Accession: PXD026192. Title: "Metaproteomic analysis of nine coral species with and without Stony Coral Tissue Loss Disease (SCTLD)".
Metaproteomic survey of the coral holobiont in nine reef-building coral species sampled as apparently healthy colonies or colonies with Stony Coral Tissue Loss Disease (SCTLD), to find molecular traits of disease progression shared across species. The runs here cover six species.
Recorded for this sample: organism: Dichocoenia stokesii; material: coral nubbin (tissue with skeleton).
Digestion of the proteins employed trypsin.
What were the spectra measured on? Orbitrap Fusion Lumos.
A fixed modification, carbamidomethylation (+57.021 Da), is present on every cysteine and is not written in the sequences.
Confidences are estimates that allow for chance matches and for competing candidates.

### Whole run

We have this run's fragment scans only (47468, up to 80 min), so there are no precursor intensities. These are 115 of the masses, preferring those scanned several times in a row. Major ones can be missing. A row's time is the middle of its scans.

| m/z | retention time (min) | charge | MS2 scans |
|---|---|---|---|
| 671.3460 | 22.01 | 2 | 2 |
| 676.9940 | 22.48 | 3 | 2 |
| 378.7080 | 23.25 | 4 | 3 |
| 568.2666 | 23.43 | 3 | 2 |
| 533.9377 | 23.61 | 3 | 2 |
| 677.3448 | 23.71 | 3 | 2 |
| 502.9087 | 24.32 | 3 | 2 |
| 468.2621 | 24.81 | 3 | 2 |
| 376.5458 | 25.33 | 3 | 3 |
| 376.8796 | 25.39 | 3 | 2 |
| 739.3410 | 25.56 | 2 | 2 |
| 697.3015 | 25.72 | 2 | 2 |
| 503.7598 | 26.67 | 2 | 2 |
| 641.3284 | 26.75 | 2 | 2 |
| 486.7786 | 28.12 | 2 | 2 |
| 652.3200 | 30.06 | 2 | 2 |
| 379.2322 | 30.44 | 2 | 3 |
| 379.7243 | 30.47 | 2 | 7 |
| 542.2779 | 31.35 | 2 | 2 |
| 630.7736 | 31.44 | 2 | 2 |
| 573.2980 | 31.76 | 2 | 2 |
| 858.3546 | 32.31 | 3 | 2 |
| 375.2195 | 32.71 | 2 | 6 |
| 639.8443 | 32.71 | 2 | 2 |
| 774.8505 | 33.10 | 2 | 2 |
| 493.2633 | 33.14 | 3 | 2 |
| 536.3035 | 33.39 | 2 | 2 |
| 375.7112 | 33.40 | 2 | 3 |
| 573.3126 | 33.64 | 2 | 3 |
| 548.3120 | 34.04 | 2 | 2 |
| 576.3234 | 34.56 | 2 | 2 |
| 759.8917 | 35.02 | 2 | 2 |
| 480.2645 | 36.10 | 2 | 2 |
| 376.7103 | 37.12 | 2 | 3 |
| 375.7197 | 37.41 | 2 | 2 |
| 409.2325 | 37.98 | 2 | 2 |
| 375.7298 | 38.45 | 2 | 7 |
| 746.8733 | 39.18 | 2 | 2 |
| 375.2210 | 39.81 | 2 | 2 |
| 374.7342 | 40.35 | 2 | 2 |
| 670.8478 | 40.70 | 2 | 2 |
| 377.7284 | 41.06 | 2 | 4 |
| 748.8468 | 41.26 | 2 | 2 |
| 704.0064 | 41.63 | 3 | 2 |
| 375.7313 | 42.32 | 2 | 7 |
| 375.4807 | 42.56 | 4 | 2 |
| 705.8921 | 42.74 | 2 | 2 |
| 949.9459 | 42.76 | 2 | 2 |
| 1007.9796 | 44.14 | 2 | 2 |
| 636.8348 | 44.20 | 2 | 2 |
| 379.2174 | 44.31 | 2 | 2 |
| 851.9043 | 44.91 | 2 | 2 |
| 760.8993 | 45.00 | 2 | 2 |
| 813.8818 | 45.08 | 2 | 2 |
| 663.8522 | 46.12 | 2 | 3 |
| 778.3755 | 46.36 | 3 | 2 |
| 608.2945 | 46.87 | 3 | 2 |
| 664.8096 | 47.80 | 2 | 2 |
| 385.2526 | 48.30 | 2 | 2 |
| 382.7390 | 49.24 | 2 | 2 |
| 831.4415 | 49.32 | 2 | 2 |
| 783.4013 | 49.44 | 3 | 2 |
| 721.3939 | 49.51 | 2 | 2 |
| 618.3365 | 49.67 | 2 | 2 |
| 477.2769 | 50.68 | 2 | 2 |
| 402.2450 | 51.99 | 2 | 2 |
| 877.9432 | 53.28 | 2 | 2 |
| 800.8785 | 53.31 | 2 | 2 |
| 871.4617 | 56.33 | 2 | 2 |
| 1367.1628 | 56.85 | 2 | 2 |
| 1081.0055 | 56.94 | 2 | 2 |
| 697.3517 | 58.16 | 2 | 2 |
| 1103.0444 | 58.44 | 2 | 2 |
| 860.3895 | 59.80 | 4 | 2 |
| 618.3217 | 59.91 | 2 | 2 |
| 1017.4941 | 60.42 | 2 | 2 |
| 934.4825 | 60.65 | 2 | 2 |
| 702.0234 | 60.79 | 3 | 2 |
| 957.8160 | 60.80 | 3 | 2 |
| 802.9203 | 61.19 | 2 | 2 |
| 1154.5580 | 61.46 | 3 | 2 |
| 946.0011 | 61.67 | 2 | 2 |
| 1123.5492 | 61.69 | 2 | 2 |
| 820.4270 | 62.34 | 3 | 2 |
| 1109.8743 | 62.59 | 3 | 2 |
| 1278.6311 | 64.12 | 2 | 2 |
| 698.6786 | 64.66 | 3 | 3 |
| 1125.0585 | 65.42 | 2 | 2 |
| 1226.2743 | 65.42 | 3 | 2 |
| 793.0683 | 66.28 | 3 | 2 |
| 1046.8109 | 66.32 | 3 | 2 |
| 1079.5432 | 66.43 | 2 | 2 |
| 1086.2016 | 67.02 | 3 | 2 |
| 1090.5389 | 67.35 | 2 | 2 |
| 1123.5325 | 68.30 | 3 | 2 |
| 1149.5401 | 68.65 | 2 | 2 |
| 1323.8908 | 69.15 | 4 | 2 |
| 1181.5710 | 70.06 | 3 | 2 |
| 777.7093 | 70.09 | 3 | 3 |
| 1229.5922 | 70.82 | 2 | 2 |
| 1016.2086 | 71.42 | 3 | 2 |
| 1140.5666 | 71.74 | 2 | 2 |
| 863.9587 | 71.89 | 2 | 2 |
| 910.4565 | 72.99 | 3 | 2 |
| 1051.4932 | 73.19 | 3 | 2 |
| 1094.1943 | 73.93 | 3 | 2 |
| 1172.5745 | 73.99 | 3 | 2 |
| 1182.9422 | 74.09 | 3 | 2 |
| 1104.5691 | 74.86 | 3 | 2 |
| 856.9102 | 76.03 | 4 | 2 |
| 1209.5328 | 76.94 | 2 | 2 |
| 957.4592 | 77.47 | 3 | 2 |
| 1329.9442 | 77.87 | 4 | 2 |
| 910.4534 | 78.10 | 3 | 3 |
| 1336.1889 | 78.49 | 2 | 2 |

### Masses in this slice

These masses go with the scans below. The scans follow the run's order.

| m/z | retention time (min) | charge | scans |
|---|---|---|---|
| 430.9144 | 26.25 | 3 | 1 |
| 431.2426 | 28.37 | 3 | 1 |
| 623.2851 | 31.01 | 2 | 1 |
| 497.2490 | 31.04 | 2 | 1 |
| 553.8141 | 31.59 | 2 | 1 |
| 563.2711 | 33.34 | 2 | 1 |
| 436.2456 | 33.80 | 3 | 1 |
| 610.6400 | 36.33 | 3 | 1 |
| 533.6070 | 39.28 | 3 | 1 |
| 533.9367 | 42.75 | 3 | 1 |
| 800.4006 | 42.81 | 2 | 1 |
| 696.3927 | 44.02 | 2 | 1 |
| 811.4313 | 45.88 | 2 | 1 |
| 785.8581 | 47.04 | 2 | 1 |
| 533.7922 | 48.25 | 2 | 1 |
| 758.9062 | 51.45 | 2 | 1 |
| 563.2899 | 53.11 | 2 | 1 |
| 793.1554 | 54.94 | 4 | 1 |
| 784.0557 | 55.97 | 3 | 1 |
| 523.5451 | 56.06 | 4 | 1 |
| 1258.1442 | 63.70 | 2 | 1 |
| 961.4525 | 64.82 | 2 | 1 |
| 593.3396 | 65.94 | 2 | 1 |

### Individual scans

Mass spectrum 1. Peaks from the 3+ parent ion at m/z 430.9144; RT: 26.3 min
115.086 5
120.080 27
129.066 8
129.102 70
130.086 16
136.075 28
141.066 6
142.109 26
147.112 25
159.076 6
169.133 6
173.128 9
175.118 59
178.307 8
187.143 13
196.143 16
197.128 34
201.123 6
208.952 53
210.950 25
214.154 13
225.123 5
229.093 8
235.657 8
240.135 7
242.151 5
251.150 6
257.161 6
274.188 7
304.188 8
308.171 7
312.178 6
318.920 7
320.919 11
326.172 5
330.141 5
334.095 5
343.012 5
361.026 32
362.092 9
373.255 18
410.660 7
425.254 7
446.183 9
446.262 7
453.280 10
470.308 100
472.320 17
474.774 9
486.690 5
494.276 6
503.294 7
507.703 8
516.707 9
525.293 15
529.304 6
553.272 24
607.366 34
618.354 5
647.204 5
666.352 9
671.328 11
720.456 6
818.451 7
Peak identities: 175.118 y1; 274.188 y2; 373.255 y3; 470.308 y4; 235.657 y4++; 607.366 y5; 304.188 y5++; 720.456 y6; 446.262 y8++; 474.774 y9++; 525.293 y10++; 242.151 b2; 257.161 y2-NH3; 453.280 y4-NH3; 225.123 b2-NH3; 326.172 b3-NH3; 553.272 b6-H2O; 666.352 b7-H2O; 214.154 a2; 229.093 int GGN; 330.141 int TGGN
Call: QLTGGNIHPVVR
P(correct): 0.99
Other contenders: none found

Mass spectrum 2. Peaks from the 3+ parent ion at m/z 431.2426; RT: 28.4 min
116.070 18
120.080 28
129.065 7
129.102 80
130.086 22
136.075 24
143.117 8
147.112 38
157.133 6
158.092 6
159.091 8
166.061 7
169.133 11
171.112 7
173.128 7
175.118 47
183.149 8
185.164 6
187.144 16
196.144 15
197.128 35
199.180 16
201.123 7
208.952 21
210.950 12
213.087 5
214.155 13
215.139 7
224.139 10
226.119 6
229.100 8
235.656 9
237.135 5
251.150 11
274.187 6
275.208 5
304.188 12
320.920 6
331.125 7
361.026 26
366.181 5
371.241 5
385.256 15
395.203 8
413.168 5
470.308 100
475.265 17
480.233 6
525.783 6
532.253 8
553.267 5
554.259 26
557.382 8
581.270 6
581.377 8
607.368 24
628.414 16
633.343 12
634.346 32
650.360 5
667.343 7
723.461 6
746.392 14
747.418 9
Against scan 1, the neutral mass is about 0.98 Da heavier. Recurring here: scan 1's y1, y2, y4, y4++, y5 and y5++. Shifted by that mass, divided by the ion's charge: that scan's y9++ to 475.265, y10++ to 525.783.
Peak identities: 175.118 y1; 274.187 y2; 470.308 y4; 235.656 y4++; 607.368 y5; 304.188 y5++; 475.265 y9++; 525.783 y10++; 158.092 y1-NH3; 224.139 b2-H2O; 554.259 b6-H2O; 667.343 b7-H2O; 214.155 a2; 331.125 int TGGN(+0.98)
Call: QLTGGN(+0.98)IHPVVR
P(correct): 0.90
Other contenders: none found

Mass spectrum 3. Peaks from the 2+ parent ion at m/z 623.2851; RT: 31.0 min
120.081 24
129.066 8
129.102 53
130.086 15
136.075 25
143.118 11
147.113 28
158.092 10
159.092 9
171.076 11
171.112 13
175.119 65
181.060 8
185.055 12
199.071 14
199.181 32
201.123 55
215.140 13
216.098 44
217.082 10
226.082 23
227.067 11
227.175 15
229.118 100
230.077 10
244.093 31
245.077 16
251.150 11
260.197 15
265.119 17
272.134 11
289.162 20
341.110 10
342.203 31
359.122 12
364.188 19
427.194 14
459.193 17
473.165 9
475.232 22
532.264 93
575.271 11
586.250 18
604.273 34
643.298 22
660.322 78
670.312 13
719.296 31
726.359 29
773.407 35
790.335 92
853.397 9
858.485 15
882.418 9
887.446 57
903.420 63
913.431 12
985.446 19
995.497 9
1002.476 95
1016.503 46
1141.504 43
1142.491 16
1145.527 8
Peak identities: 175.119 y1; 289.162 y2; 532.264 y4; 660.322 y5; 773.407 y6; 887.446 y7; 1002.476 y8; 244.093 b2; 359.122 b3; 473.165 b4; 586.250 b5; 158.092 y1-NH3; 272.134 y2-NH3; 643.298 y5-NH3; 985.446 y8-NH3; 226.082 b2-H2O; 227.067 b2-NH3; 341.110 b3-H2O; 216.098 a2; 217.082 int ED-CO; 230.077 int DN; 245.077 int ED; 159.092 Imm-W
Call: NEDNLQGWNR
P(correct): 0.99
Other contenders: none found

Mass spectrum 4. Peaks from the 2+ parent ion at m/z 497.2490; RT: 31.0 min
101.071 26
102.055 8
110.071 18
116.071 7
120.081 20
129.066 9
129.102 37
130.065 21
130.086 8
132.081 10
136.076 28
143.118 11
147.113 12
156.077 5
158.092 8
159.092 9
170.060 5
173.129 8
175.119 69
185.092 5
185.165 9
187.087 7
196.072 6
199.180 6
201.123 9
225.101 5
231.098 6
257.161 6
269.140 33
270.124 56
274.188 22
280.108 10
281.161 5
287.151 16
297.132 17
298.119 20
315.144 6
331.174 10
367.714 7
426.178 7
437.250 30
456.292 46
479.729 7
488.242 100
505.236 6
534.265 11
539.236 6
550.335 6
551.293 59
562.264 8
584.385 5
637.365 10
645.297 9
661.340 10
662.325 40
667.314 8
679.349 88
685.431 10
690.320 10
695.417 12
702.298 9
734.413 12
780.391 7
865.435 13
Peak identities: 175.119 y1; 274.188 y2; 437.250 y3; 551.293 y4; 679.349 y5; 865.435 y6; 315.144 b2; 158.092 y1-NH3; 257.161 y2-NH3; 534.265 y4-NH3; 662.325 y5-NH3; 297.132 b2-H2O; 298.119 b2-NH3; 426.178 b3-NH3; 539.236 b4-H2O; 702.298 b5-H2O; 101.071 a1; 287.151 a2; 488.242 p-H2O++; 505.236 int QNYV; 136.076 Imm-Y; 159.092 Imm-W
Call: QWQNYVR
P(correct): 0.99
Other contenders: none found

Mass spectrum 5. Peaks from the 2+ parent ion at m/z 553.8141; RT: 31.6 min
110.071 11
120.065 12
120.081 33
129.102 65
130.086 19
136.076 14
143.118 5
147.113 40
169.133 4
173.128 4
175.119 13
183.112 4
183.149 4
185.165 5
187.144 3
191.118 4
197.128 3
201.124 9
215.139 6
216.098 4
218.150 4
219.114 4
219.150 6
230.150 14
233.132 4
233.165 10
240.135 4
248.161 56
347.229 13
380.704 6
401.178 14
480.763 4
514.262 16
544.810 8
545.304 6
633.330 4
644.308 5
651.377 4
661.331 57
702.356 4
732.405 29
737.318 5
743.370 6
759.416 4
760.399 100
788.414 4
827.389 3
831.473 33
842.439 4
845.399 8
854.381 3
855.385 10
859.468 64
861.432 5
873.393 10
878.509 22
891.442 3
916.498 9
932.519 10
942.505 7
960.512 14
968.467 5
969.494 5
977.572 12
Peak identities: 147.113 y1; 248.161 y2; 347.229 y3; 401.178 b3; 514.262 b4; 661.331 b5; 760.399 b6; 380.704 b6++; 859.468 b7; 960.512 b8; 480.763 b8++; 129.102 y1-H2O; 130.086 y1-NH3; 230.150 y2-H2O; 215.139 y4-NH3++; 644.308 b5-NH3; 743.370 b6-NH3; 842.439 b7-NH3; 942.505 b8-H2O; 732.405 a6; 831.473 a7; 932.519 a8; 544.810 p-H2O++; 545.304 p-NH3++; 173.128 int VT-CO; 183.112 int VT-H2O; 201.124 int VT; 120.081 Imm-F
Call: REDIFVVTK
P(correct): 0.99
Other contenders: none found

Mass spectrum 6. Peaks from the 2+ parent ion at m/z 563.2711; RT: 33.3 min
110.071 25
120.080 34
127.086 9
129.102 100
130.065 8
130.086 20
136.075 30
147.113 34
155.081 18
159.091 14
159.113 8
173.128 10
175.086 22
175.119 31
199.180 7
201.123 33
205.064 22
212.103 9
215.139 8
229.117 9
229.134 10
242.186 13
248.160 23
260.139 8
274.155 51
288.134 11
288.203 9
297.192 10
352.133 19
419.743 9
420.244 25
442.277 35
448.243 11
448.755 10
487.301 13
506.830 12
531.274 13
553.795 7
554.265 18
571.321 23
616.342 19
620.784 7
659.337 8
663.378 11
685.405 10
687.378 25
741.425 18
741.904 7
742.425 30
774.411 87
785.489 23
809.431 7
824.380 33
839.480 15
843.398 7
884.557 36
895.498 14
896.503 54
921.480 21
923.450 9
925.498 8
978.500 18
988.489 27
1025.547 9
Peak identities: 175.119 y1; 487.301 y4; 616.342 y5; 687.378 y6; 774.411 y7; 921.480 y8; 978.500 y9; 205.064 b2; 352.133 b3; 288.134 b3-CH4SO; 531.274 p-CH4SO++; 554.265 p-H2O++; 120.080 Imm-F
Call: M(+15.99)GFSAEQLAR
P(correct): 0.99
Other contenders: none found

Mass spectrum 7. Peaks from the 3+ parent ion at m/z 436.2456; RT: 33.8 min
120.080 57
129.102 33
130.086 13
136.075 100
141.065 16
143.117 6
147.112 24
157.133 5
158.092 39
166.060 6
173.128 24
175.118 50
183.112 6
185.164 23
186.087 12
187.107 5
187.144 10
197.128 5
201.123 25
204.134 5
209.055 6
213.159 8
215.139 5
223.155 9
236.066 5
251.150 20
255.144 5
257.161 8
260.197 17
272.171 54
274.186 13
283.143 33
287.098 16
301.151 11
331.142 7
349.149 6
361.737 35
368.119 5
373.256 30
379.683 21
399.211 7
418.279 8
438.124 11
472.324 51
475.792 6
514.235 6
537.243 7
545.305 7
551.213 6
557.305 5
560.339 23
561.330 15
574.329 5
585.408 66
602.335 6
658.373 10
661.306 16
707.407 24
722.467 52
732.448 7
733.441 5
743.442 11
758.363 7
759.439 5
Peak identities: 175.118 y1; 274.186 y2; 373.256 y3; 472.324 y4; 585.408 y5; 722.467 y6; 361.737 y6++; 418.279 y7++; 475.792 y8++; 561.330 y10++; 186.087 b2; 257.161 y2-NH3; 158.092 a2; 287.098 int GND
Call: NAGNDIHLVVVR
P(correct): 0.99
Other contenders: none found

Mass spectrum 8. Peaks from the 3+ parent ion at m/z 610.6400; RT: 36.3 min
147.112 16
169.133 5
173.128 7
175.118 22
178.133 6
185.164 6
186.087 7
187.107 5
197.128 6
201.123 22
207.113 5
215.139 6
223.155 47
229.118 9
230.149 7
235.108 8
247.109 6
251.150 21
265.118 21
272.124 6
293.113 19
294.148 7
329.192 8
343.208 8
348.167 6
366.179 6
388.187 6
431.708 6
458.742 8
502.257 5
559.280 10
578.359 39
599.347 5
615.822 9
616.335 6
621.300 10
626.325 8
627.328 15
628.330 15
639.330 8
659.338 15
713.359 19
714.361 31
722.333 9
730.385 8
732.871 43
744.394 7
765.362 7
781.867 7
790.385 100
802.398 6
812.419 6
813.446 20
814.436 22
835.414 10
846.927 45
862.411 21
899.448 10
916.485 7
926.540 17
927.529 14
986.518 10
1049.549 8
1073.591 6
Peak identities: 175.118 y1; 329.192 y3; 599.347 y6; 916.485 y9; 458.742 y9++; 502.257 y10++; 559.280 y11++; 615.822 y12++; 659.338 y13++; 732.871 y14++; 790.385 y15++; 846.927 y16++; 251.150 b2; 366.179 b3; 713.359 b6; 639.330 y7-NH3; 802.398 y8-NH3; 899.448 y9-NH3; 781.867 y15-NH3++; 348.167 b3-H2O; 223.155 a2; 173.128 int SL-CO; 201.123 int SL; 207.113 int FS-CO; 229.118 int ID; 235.108 int FS
Call: HIDFSLNSPYGGGRPGR
P(correct): 0.99
Other contenders: none found

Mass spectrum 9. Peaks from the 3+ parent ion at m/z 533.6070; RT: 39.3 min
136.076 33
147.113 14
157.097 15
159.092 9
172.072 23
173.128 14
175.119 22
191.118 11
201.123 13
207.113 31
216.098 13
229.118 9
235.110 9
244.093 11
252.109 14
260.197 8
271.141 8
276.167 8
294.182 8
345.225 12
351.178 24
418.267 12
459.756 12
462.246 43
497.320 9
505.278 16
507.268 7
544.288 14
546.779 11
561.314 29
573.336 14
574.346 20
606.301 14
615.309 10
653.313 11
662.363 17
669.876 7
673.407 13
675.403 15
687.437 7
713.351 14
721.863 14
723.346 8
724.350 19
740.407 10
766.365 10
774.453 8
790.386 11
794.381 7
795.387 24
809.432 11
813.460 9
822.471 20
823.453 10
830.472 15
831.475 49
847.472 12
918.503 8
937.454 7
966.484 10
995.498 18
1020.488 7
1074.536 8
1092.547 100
Peak identities: 175.119 y1; 276.167 y2; 462.246 y3; 561.314 y4; 662.363 y5; 809.432 y6; 995.498 y8; 1092.547 y9; 546.779 y9++; 615.309 y10++; 721.863 y12++; 157.097 b2; 507.268 b5; 790.386 b8; 937.454 b9; 544.288 y4-NH3; 1074.536 y9-H2O; 606.301 y10-H2O++; 713.351 y12-NH3++; 1020.488 b10-H2O; 351.178 int VNH; 159.092 Imm-W
Call: GVVNHPGEFTVWTR
P(correct): 0.99
Other contenders: none found

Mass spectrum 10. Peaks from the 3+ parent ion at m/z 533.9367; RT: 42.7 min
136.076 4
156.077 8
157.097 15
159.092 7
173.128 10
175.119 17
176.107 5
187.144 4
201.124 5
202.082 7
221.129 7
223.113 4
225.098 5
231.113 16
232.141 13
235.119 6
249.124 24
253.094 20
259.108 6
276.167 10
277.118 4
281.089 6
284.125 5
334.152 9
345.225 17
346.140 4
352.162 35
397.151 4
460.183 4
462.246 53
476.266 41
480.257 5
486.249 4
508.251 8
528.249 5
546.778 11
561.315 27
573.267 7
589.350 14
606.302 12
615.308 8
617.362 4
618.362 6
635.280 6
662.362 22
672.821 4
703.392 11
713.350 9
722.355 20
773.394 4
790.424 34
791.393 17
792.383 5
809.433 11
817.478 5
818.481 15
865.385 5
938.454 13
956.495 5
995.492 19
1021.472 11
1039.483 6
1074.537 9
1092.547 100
Compared with scan 9, this peptide measures about 0.99 Da heavier. Shared peaks include scan 9's y3, y4, y5, y6, y8, y9, y9++ and y10++. Moved by the same mass, divided by the ion's charge: scan 9's b5 to 508.251, y12++ to 722.355.
Peak identities: 175.119 y1; 276.167 y2; 462.246 y3; 561.315 y4; 662.362 y5; 809.433 y6; 995.492 y8; 1092.547 y9; 546.778 y9++; 615.308 y10++; 672.821 y11++; 722.355 y12++; 157.097 b2; 508.251 b5; 1039.483 b10; 713.350 b13++; 223.113 y3-NH3++; 1074.537 y9-H2O; 606.302 y10-H2O++; 1021.472 b10-H2O; 480.257 a5; 173.128 int TV-CO; 201.124 int TV; 221.129 int FT-CO; 225.098 int N(+0.98)H-CO; 231.113 int FT-H2O; 235.119 int HP; 249.124 int FT; 253.094 int N(+0.98)H; 259.108 int EF-H2O; 277.118 int EF; 284.125 int PGE; 352.162 int VN(+0.98)H; 159.092 Imm-W
Call: GVVN(+0.98)HPGEFTVWTR
P(correct): 0.99
Other contenders: none found

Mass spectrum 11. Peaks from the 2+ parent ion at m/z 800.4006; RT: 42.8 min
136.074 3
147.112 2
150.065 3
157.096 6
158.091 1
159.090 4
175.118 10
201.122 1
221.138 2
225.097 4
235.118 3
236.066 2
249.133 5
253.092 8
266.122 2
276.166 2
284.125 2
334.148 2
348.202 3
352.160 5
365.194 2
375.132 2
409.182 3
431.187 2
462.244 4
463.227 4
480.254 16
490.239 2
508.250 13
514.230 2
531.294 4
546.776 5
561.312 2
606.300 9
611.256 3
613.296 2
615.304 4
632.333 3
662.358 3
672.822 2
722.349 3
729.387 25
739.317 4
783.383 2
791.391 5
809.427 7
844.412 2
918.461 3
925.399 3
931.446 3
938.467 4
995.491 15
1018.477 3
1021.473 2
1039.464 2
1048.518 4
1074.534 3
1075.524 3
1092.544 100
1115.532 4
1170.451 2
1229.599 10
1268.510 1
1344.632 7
The same neutral mass as scan 10, in a different charge state and at about the same time. The peaks in common include scan 10's y5, y6, y8, y9, y9++, y10++, y11++ and y12++.
Peak identities: 175.118 y1; 276.166 y2; 462.244 y3; 561.312 y4; 662.358 y5; 809.427 y6; 938.467 y7; 995.491 y8; 1092.544 y9; 546.776 y9++; 1229.599 y10; 615.304 y10++; 1344.632 y11; 672.822 y11++; 722.349 y12++; 157.096 b2; 508.250 b5; 158.091 y1-NH3; 1074.534 y9-H2O; 1075.524 y9-NH3; 606.300 y10-H2O++; 490.239 b5-H2O; 1021.473 b10-H2O; 480.254 a5; 791.391 p-H2O++; 201.122 int TV; 225.097 int N(+0.98)H-CO; 235.118 int HP; 253.092 int N(+0.98)H; 284.125 int PGE; 352.160 int VN(+0.98)H; 159.090 Imm-W
Call: GVVN(+0.98)HPGEFTVWTR
P(correct): 0.99
Other contenders: none found

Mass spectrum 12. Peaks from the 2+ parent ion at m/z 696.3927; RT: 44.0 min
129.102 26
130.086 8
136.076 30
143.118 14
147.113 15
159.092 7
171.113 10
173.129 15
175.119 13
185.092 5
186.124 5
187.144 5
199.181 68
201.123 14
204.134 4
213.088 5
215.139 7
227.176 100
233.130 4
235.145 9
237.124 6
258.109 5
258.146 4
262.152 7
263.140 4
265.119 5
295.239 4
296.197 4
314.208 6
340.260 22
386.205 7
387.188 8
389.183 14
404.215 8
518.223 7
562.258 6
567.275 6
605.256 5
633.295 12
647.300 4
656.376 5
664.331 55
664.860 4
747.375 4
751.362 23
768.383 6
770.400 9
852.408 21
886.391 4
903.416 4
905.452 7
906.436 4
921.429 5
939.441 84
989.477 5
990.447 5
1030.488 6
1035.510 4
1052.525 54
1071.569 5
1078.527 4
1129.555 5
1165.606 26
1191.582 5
Peak identities: 147.113 y1; 404.215 y3; 567.275 y4; 664.331 y5; 751.362 y6; 852.408 y7; 939.441 y8; 1052.525 y9; 1165.606 y10; 227.176 b2; 340.260 b3; 129.102 y1-H2O; 130.086 y1-NH3; 258.146 y2-H2O; 386.205 y3-H2O; 387.188 y3-NH3; 647.300 y5-NH3; 921.429 y8-H2O; 1035.510 y9-NH3; 199.181 a2; 173.129 int IS-CO; 185.092 int SP; 201.123 int IS; 258.109 int QE; 296.197 int IIS-H2O; 314.208 int IIS; 389.183 int PYQ; 518.223 int PYQE; 136.076 Imm-Y
Call: LLIISTSPYQEK
P(correct): 0.99
Other contenders: none found

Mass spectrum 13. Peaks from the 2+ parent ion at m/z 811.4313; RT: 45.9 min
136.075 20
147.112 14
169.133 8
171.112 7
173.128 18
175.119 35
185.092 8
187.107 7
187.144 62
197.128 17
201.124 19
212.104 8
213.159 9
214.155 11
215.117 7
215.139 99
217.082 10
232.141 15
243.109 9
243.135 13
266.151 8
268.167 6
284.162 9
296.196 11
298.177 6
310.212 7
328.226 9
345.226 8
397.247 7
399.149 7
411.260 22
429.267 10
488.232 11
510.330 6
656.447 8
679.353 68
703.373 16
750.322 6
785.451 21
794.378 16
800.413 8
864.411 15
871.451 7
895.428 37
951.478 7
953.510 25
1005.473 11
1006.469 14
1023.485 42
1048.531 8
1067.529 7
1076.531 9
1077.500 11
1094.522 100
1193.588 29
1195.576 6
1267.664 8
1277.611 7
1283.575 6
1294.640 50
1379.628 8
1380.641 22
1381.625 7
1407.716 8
Peak identities: 175.119 y1; 232.141 y2; 345.226 y3; 679.353 y6; 794.378 y7; 895.428 y8; 1023.485 y9; 1094.522 y10; 1193.588 y11; 1294.640 y12; 1407.716 y13; 215.139 b2; 328.226 b3; 429.267 b4; 215.117 y2-NH3; 1005.473 y9-H2O; 1006.469 y9-NH3; 1077.500 y10-NH3; 1277.611 y12-NH3; 197.128 b2-H2O; 310.212 b3-H2O; 411.260 b4-H2O; 510.330 b5-H2O; 187.144 a2; 171.112 int VA; 173.128 int TV-CO; 201.124 int TV; 217.082 int TD; 136.075 Imm-Y
Call: TLITVAQTDGNYLGR
P(correct): 0.99
Other contenders: none found

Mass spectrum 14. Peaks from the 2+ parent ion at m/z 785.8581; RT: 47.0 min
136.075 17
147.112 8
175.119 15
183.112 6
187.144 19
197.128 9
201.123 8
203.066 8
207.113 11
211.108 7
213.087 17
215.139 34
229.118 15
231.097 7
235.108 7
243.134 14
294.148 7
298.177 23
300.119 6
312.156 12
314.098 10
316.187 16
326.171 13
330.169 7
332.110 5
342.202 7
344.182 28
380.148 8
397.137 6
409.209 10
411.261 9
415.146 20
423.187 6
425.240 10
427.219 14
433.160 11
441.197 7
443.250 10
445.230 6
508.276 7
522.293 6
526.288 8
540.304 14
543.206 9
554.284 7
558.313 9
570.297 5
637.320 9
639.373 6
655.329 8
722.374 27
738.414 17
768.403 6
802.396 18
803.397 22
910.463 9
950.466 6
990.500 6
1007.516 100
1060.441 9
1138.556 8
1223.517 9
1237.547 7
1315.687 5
Peak identities: 175.119 y1; 738.414 y6; 910.463 y8; 1007.516 y9; 1138.556 y10; 203.066 b2; 332.110 b3; 433.160 b4; 314.098 b3-H2O; 415.146 b4-H2O; 136.075 Imm-Y
Call: DSETMPGN(+0.98)YSLSIR
P(correct): 0.98
Other contenders: none found

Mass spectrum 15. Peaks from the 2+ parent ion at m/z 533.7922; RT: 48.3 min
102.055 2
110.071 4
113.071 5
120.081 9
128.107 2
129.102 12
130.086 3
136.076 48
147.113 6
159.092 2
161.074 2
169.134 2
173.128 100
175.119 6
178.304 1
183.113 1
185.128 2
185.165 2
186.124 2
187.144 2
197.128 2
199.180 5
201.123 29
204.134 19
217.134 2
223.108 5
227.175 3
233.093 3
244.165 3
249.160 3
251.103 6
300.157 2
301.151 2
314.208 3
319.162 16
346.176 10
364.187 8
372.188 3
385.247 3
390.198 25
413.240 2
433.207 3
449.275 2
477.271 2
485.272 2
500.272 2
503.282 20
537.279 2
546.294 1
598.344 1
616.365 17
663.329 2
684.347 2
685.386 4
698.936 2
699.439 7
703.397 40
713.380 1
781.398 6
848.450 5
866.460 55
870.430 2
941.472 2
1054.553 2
Peak identities: 147.113 y1; 204.134 y2; 319.162 y3; 390.198 y4; 503.282 y5; 616.365 y6; 703.397 y7; 866.460 y8; 201.123 b2; 364.187 b3; 129.102 y1-H2O; 130.086 y1-NH3; 186.124 y2-H2O; 301.151 y3-H2O; 372.188 y4-H2O; 485.272 y5-H2O; 685.386 y7-H2O; 848.450 y8-H2O; 183.113 b2-H2O; 346.176 b3-H2O; 433.207 b4-H2O; 546.294 b5-H2O; 173.128 a2; 185.128 int IA; 199.180 int LI-CO; 223.108 int YS-CO; 227.175 int LI; 233.093 int YS-H2O; 251.103 int YS; 300.157 int IAD; 314.208 int SLI; 385.247 int SLIA; 413.240 int LIAD; 477.271 int LYSL; 136.076 Imm-Y
Call: SLYSLIADGK
P(correct): 0.50
Other contenders: SLYSLLADGK [0.50]

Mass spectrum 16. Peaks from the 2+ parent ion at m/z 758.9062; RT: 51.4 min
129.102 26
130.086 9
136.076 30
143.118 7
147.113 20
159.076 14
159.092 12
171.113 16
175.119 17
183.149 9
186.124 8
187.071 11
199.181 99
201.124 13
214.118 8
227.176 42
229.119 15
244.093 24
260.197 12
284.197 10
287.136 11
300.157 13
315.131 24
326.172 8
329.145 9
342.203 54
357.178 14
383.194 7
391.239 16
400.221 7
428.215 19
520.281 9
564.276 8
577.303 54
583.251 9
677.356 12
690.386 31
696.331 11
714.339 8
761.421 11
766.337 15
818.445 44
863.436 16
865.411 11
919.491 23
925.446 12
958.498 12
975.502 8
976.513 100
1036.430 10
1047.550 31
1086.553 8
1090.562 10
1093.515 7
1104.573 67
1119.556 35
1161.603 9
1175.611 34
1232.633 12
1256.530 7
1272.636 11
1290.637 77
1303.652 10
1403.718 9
Peak identities: no assignments
Call: no reliable match

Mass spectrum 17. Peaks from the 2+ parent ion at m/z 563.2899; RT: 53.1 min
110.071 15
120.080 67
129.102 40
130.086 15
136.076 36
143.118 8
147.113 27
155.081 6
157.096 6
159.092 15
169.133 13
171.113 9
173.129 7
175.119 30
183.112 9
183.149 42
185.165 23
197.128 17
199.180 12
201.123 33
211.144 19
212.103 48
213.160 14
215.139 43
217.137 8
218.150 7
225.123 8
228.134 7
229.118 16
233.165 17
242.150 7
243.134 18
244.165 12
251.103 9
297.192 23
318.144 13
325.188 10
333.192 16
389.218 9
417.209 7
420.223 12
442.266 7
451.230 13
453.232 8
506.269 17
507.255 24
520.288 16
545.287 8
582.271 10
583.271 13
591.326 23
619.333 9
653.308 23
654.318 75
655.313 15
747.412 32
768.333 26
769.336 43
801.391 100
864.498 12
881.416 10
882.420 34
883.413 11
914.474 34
Peak identities: 147.113 y1; 333.192 y2; 420.223 y3; 507.255 y4; 654.318 y5; 801.391 y6; 914.474 y7; 506.269 y8++; 212.103 b3; 325.188 b4; 129.102 y1-H2O; 130.086 y1-NH3; 297.192 a4; 120.080 Imm-F; 159.092 Imm-W
Call: GGPLFFSSWK
P(correct): 0.99
Other contenders: none found

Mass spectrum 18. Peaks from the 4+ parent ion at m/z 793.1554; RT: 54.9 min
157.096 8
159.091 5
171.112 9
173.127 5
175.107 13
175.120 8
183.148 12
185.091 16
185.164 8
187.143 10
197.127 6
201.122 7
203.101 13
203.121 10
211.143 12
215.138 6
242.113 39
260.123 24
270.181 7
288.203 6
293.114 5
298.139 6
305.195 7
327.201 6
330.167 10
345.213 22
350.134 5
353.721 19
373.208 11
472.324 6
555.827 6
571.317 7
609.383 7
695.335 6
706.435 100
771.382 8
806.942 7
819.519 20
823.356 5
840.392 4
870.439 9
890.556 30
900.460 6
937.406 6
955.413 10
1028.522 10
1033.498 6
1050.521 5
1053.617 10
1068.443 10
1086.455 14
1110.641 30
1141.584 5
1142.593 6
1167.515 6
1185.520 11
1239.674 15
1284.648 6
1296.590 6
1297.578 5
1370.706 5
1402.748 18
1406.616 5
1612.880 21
Peak identities: 175.120 y1; 288.203 y2; 472.324 y4; 609.383 y5; 305.195 y5++; 706.435 y6; 353.721 y6++; 819.519 y7; 890.556 y8; 1053.617 y9; 1110.641 y10; 555.827 y10++; 1239.674 y11; 1402.748 y12; 1612.880 y14; 806.942 y14++; 571.317 y15+++; 203.101 b2; 260.123 b3; 373.208 b4; 185.091 b2-H2O; 242.113 b3-H2O; 175.107 a2; 345.213 a4; 157.096 int GV; 171.112 int GI; 173.127 int TV-CO; 183.148 int PI-CO; 197.127 int VP; 201.122 int TV; 211.143 int PI; 270.181 int GIV; 293.114 int YE; 350.134 int YEG
Call: TTGIVMDSGDGVSHTVPIYEGYALPHAILR
P(correct): 0.99
Other contenders: none found

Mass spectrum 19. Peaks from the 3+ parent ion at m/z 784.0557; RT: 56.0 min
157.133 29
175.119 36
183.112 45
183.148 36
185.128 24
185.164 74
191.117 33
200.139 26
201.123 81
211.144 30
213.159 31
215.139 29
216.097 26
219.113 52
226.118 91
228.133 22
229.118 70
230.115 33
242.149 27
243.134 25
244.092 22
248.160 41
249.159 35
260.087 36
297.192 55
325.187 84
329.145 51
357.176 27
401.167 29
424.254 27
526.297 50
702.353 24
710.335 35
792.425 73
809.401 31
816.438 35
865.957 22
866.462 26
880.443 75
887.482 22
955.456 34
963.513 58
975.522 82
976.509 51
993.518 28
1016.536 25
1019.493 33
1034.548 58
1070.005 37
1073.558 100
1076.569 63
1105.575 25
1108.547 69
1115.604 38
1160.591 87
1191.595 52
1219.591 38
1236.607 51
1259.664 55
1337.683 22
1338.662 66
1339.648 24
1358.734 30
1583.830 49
Peak identities: 248.160 y2; 976.509 y8; 1073.558 y9; 1160.591 y10; 1259.664 y11; 1358.734 y12; 1583.830 y15; 792.425 y15++; 865.957 y16++; 229.118 b2; 401.167 b4; 201.123 a2; 226.118 int PGA; 228.133 int GAV; 260.087 int GN(+0.98)S; 325.187 int PGAV; 424.254 int PGAVV; 866.462 y16++ isotope
Call: LDGN(+0.98)SMFPGAVVSPHYDSLLTK picked at isotope +1
P(correct): 0.90
Other contenders: none found

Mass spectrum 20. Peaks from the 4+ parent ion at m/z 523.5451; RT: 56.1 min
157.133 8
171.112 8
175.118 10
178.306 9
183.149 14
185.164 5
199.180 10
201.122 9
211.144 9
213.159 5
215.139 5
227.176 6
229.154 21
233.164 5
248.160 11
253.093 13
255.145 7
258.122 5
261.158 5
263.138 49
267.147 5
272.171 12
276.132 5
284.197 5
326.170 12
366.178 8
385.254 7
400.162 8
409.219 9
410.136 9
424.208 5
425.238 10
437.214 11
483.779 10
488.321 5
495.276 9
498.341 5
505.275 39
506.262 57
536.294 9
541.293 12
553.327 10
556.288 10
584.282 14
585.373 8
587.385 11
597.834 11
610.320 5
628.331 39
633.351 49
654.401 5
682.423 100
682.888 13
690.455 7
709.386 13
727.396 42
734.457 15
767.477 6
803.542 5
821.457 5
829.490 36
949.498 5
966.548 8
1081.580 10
Peak identities: 175.118 y1; 272.171 y2; 385.254 y3; 498.341 y4; 585.373 y5; 682.423 y6; 829.490 y7; 966.548 y8; 483.779 y8++; 1081.580 y9; 541.293 y9++; 597.834 y10++; 633.351 y11++; 682.888 y12++; 628.331 b6; 727.396 b7; 255.145 y2-NH3; 610.320 b6-H2O; 709.386 b7-H2O; 171.112 int VA; 183.149 int PL-CO; 199.180 int LL-CO; 201.122 int SL; 211.144 int PL; 227.176 int LL; 253.093 int DH; 284.197 int VAI; 326.170 int PLD; 366.178 int IDH; 400.162 int DHF; 425.238 int PLDV; 437.214 int AIDH
Call: SSKPLDVVAIDHFPSLLPR
P(correct): 0.99
Other contenders: none found

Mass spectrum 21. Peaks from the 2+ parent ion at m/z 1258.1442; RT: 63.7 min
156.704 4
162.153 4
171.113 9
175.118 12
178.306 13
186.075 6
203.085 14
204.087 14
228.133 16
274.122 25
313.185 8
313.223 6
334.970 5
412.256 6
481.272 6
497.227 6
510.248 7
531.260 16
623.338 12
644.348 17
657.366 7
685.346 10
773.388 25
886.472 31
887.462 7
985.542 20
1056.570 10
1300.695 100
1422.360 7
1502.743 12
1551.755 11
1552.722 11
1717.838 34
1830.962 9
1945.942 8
Peak identities: 175.118 y1; 531.260 y4; 644.348 y5; 773.388 y6; 886.472 y7; 985.542 y8; 1056.570 y9; 1300.695 y11; 1502.743 y13; 1717.838 y16; 1830.962 y17; 1945.942 y18; 171.113 b2; 228.133 b3; 412.256 b5; 685.346 b8; 481.272 b6-H2O
Call: AVGLASADIGGTSDPFAVIELNNQR
P(correct): 0.99
Other contenders: none found

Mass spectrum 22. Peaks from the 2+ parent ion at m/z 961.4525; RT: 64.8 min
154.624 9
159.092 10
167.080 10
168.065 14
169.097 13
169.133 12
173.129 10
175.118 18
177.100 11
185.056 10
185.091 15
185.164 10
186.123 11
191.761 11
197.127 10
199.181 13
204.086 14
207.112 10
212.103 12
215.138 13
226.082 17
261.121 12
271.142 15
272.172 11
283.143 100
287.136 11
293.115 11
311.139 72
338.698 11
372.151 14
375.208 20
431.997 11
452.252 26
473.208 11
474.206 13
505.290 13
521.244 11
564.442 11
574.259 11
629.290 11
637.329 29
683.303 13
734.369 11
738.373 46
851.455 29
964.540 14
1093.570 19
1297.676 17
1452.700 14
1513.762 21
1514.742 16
Peak identities: no assignments
Call: none found

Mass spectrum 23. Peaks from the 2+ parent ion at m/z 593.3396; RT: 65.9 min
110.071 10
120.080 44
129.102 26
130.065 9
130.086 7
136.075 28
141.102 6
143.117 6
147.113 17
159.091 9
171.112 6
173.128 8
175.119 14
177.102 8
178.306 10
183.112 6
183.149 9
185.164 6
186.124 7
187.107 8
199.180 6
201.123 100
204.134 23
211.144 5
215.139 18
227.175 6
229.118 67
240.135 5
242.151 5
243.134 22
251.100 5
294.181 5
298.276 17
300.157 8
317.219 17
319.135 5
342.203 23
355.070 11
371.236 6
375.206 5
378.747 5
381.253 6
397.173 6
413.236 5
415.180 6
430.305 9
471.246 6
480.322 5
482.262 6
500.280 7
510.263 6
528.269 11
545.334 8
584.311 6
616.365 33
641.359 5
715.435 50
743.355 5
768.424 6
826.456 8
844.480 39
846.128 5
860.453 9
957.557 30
Peak identities: 147.113 y1; 204.134 y2; 317.219 y3; 430.305 y4; 545.334 y5; 616.365 y6; 715.435 y7; 844.480 y8; 957.557 y9; 229.118 b2; 342.203 b3; 471.246 b4; 641.359 b6; 129.102 y1-H2O; 130.086 y1-NH3; 186.124 y2-H2O; 187.107 y2-NH3; 826.456 y8-H2O; 201.123 a2; 143.117 int VA-CO; 171.112 int VA; 199.180 int LL-CO; 215.139 int LE-CO; 227.175 int LL; 243.134 int LE; 300.157 int EVA; 415.180 int EVAD
Call: DLLEVADILGK
P(correct): 0.99
Other contenders: none found

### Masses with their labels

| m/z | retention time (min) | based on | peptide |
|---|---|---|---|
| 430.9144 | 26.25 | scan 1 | QLTGGNIHPVVR |
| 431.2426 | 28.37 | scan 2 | QLTGGN(+0.98)IHPVVR |
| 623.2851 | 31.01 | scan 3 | NEDNLQGWNR |
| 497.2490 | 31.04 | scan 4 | QWQNYVR |
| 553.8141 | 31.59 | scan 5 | REDIFVVTK |
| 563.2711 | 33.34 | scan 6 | M(+15.99)GFSAEQLAR |
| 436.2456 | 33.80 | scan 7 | NAGNDIHLVVVR |
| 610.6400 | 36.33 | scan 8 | HIDFSLNSPYGGGRPGR |
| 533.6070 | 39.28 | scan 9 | GVVNHPGEFTVWTR |
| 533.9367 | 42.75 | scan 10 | GVVN(+0.98)HPGEFTVWTR |
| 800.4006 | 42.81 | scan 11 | GVVN(+0.98)HPGEFTVWTR |
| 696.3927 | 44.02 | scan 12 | LLIISTSPYQEK |
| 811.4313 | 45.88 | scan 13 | TLITVAQTDGNYLGR |
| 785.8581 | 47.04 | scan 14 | DSETMPGN(+0.98)YSLSIR |
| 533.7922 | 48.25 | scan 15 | SLYSLIADGK (I or L uncertain) |
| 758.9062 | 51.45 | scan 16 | no label |
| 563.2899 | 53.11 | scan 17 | GGPLFFSSWK |
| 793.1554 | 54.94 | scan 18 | TTGIVMDSGDGVSHTVPIYEGYALPHAILR |
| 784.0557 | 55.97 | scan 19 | LDGN(+0.98)SMFPGAVVSPHYDSLLTK picked at isotope +1 |
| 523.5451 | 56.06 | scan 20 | SSKPLDVVAIDHFPSLLPR |
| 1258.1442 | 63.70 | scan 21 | AVGLASADIGGTSDPFAVIELNNQR |
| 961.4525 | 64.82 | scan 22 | no label |
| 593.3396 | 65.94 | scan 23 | DLLEVADILGK |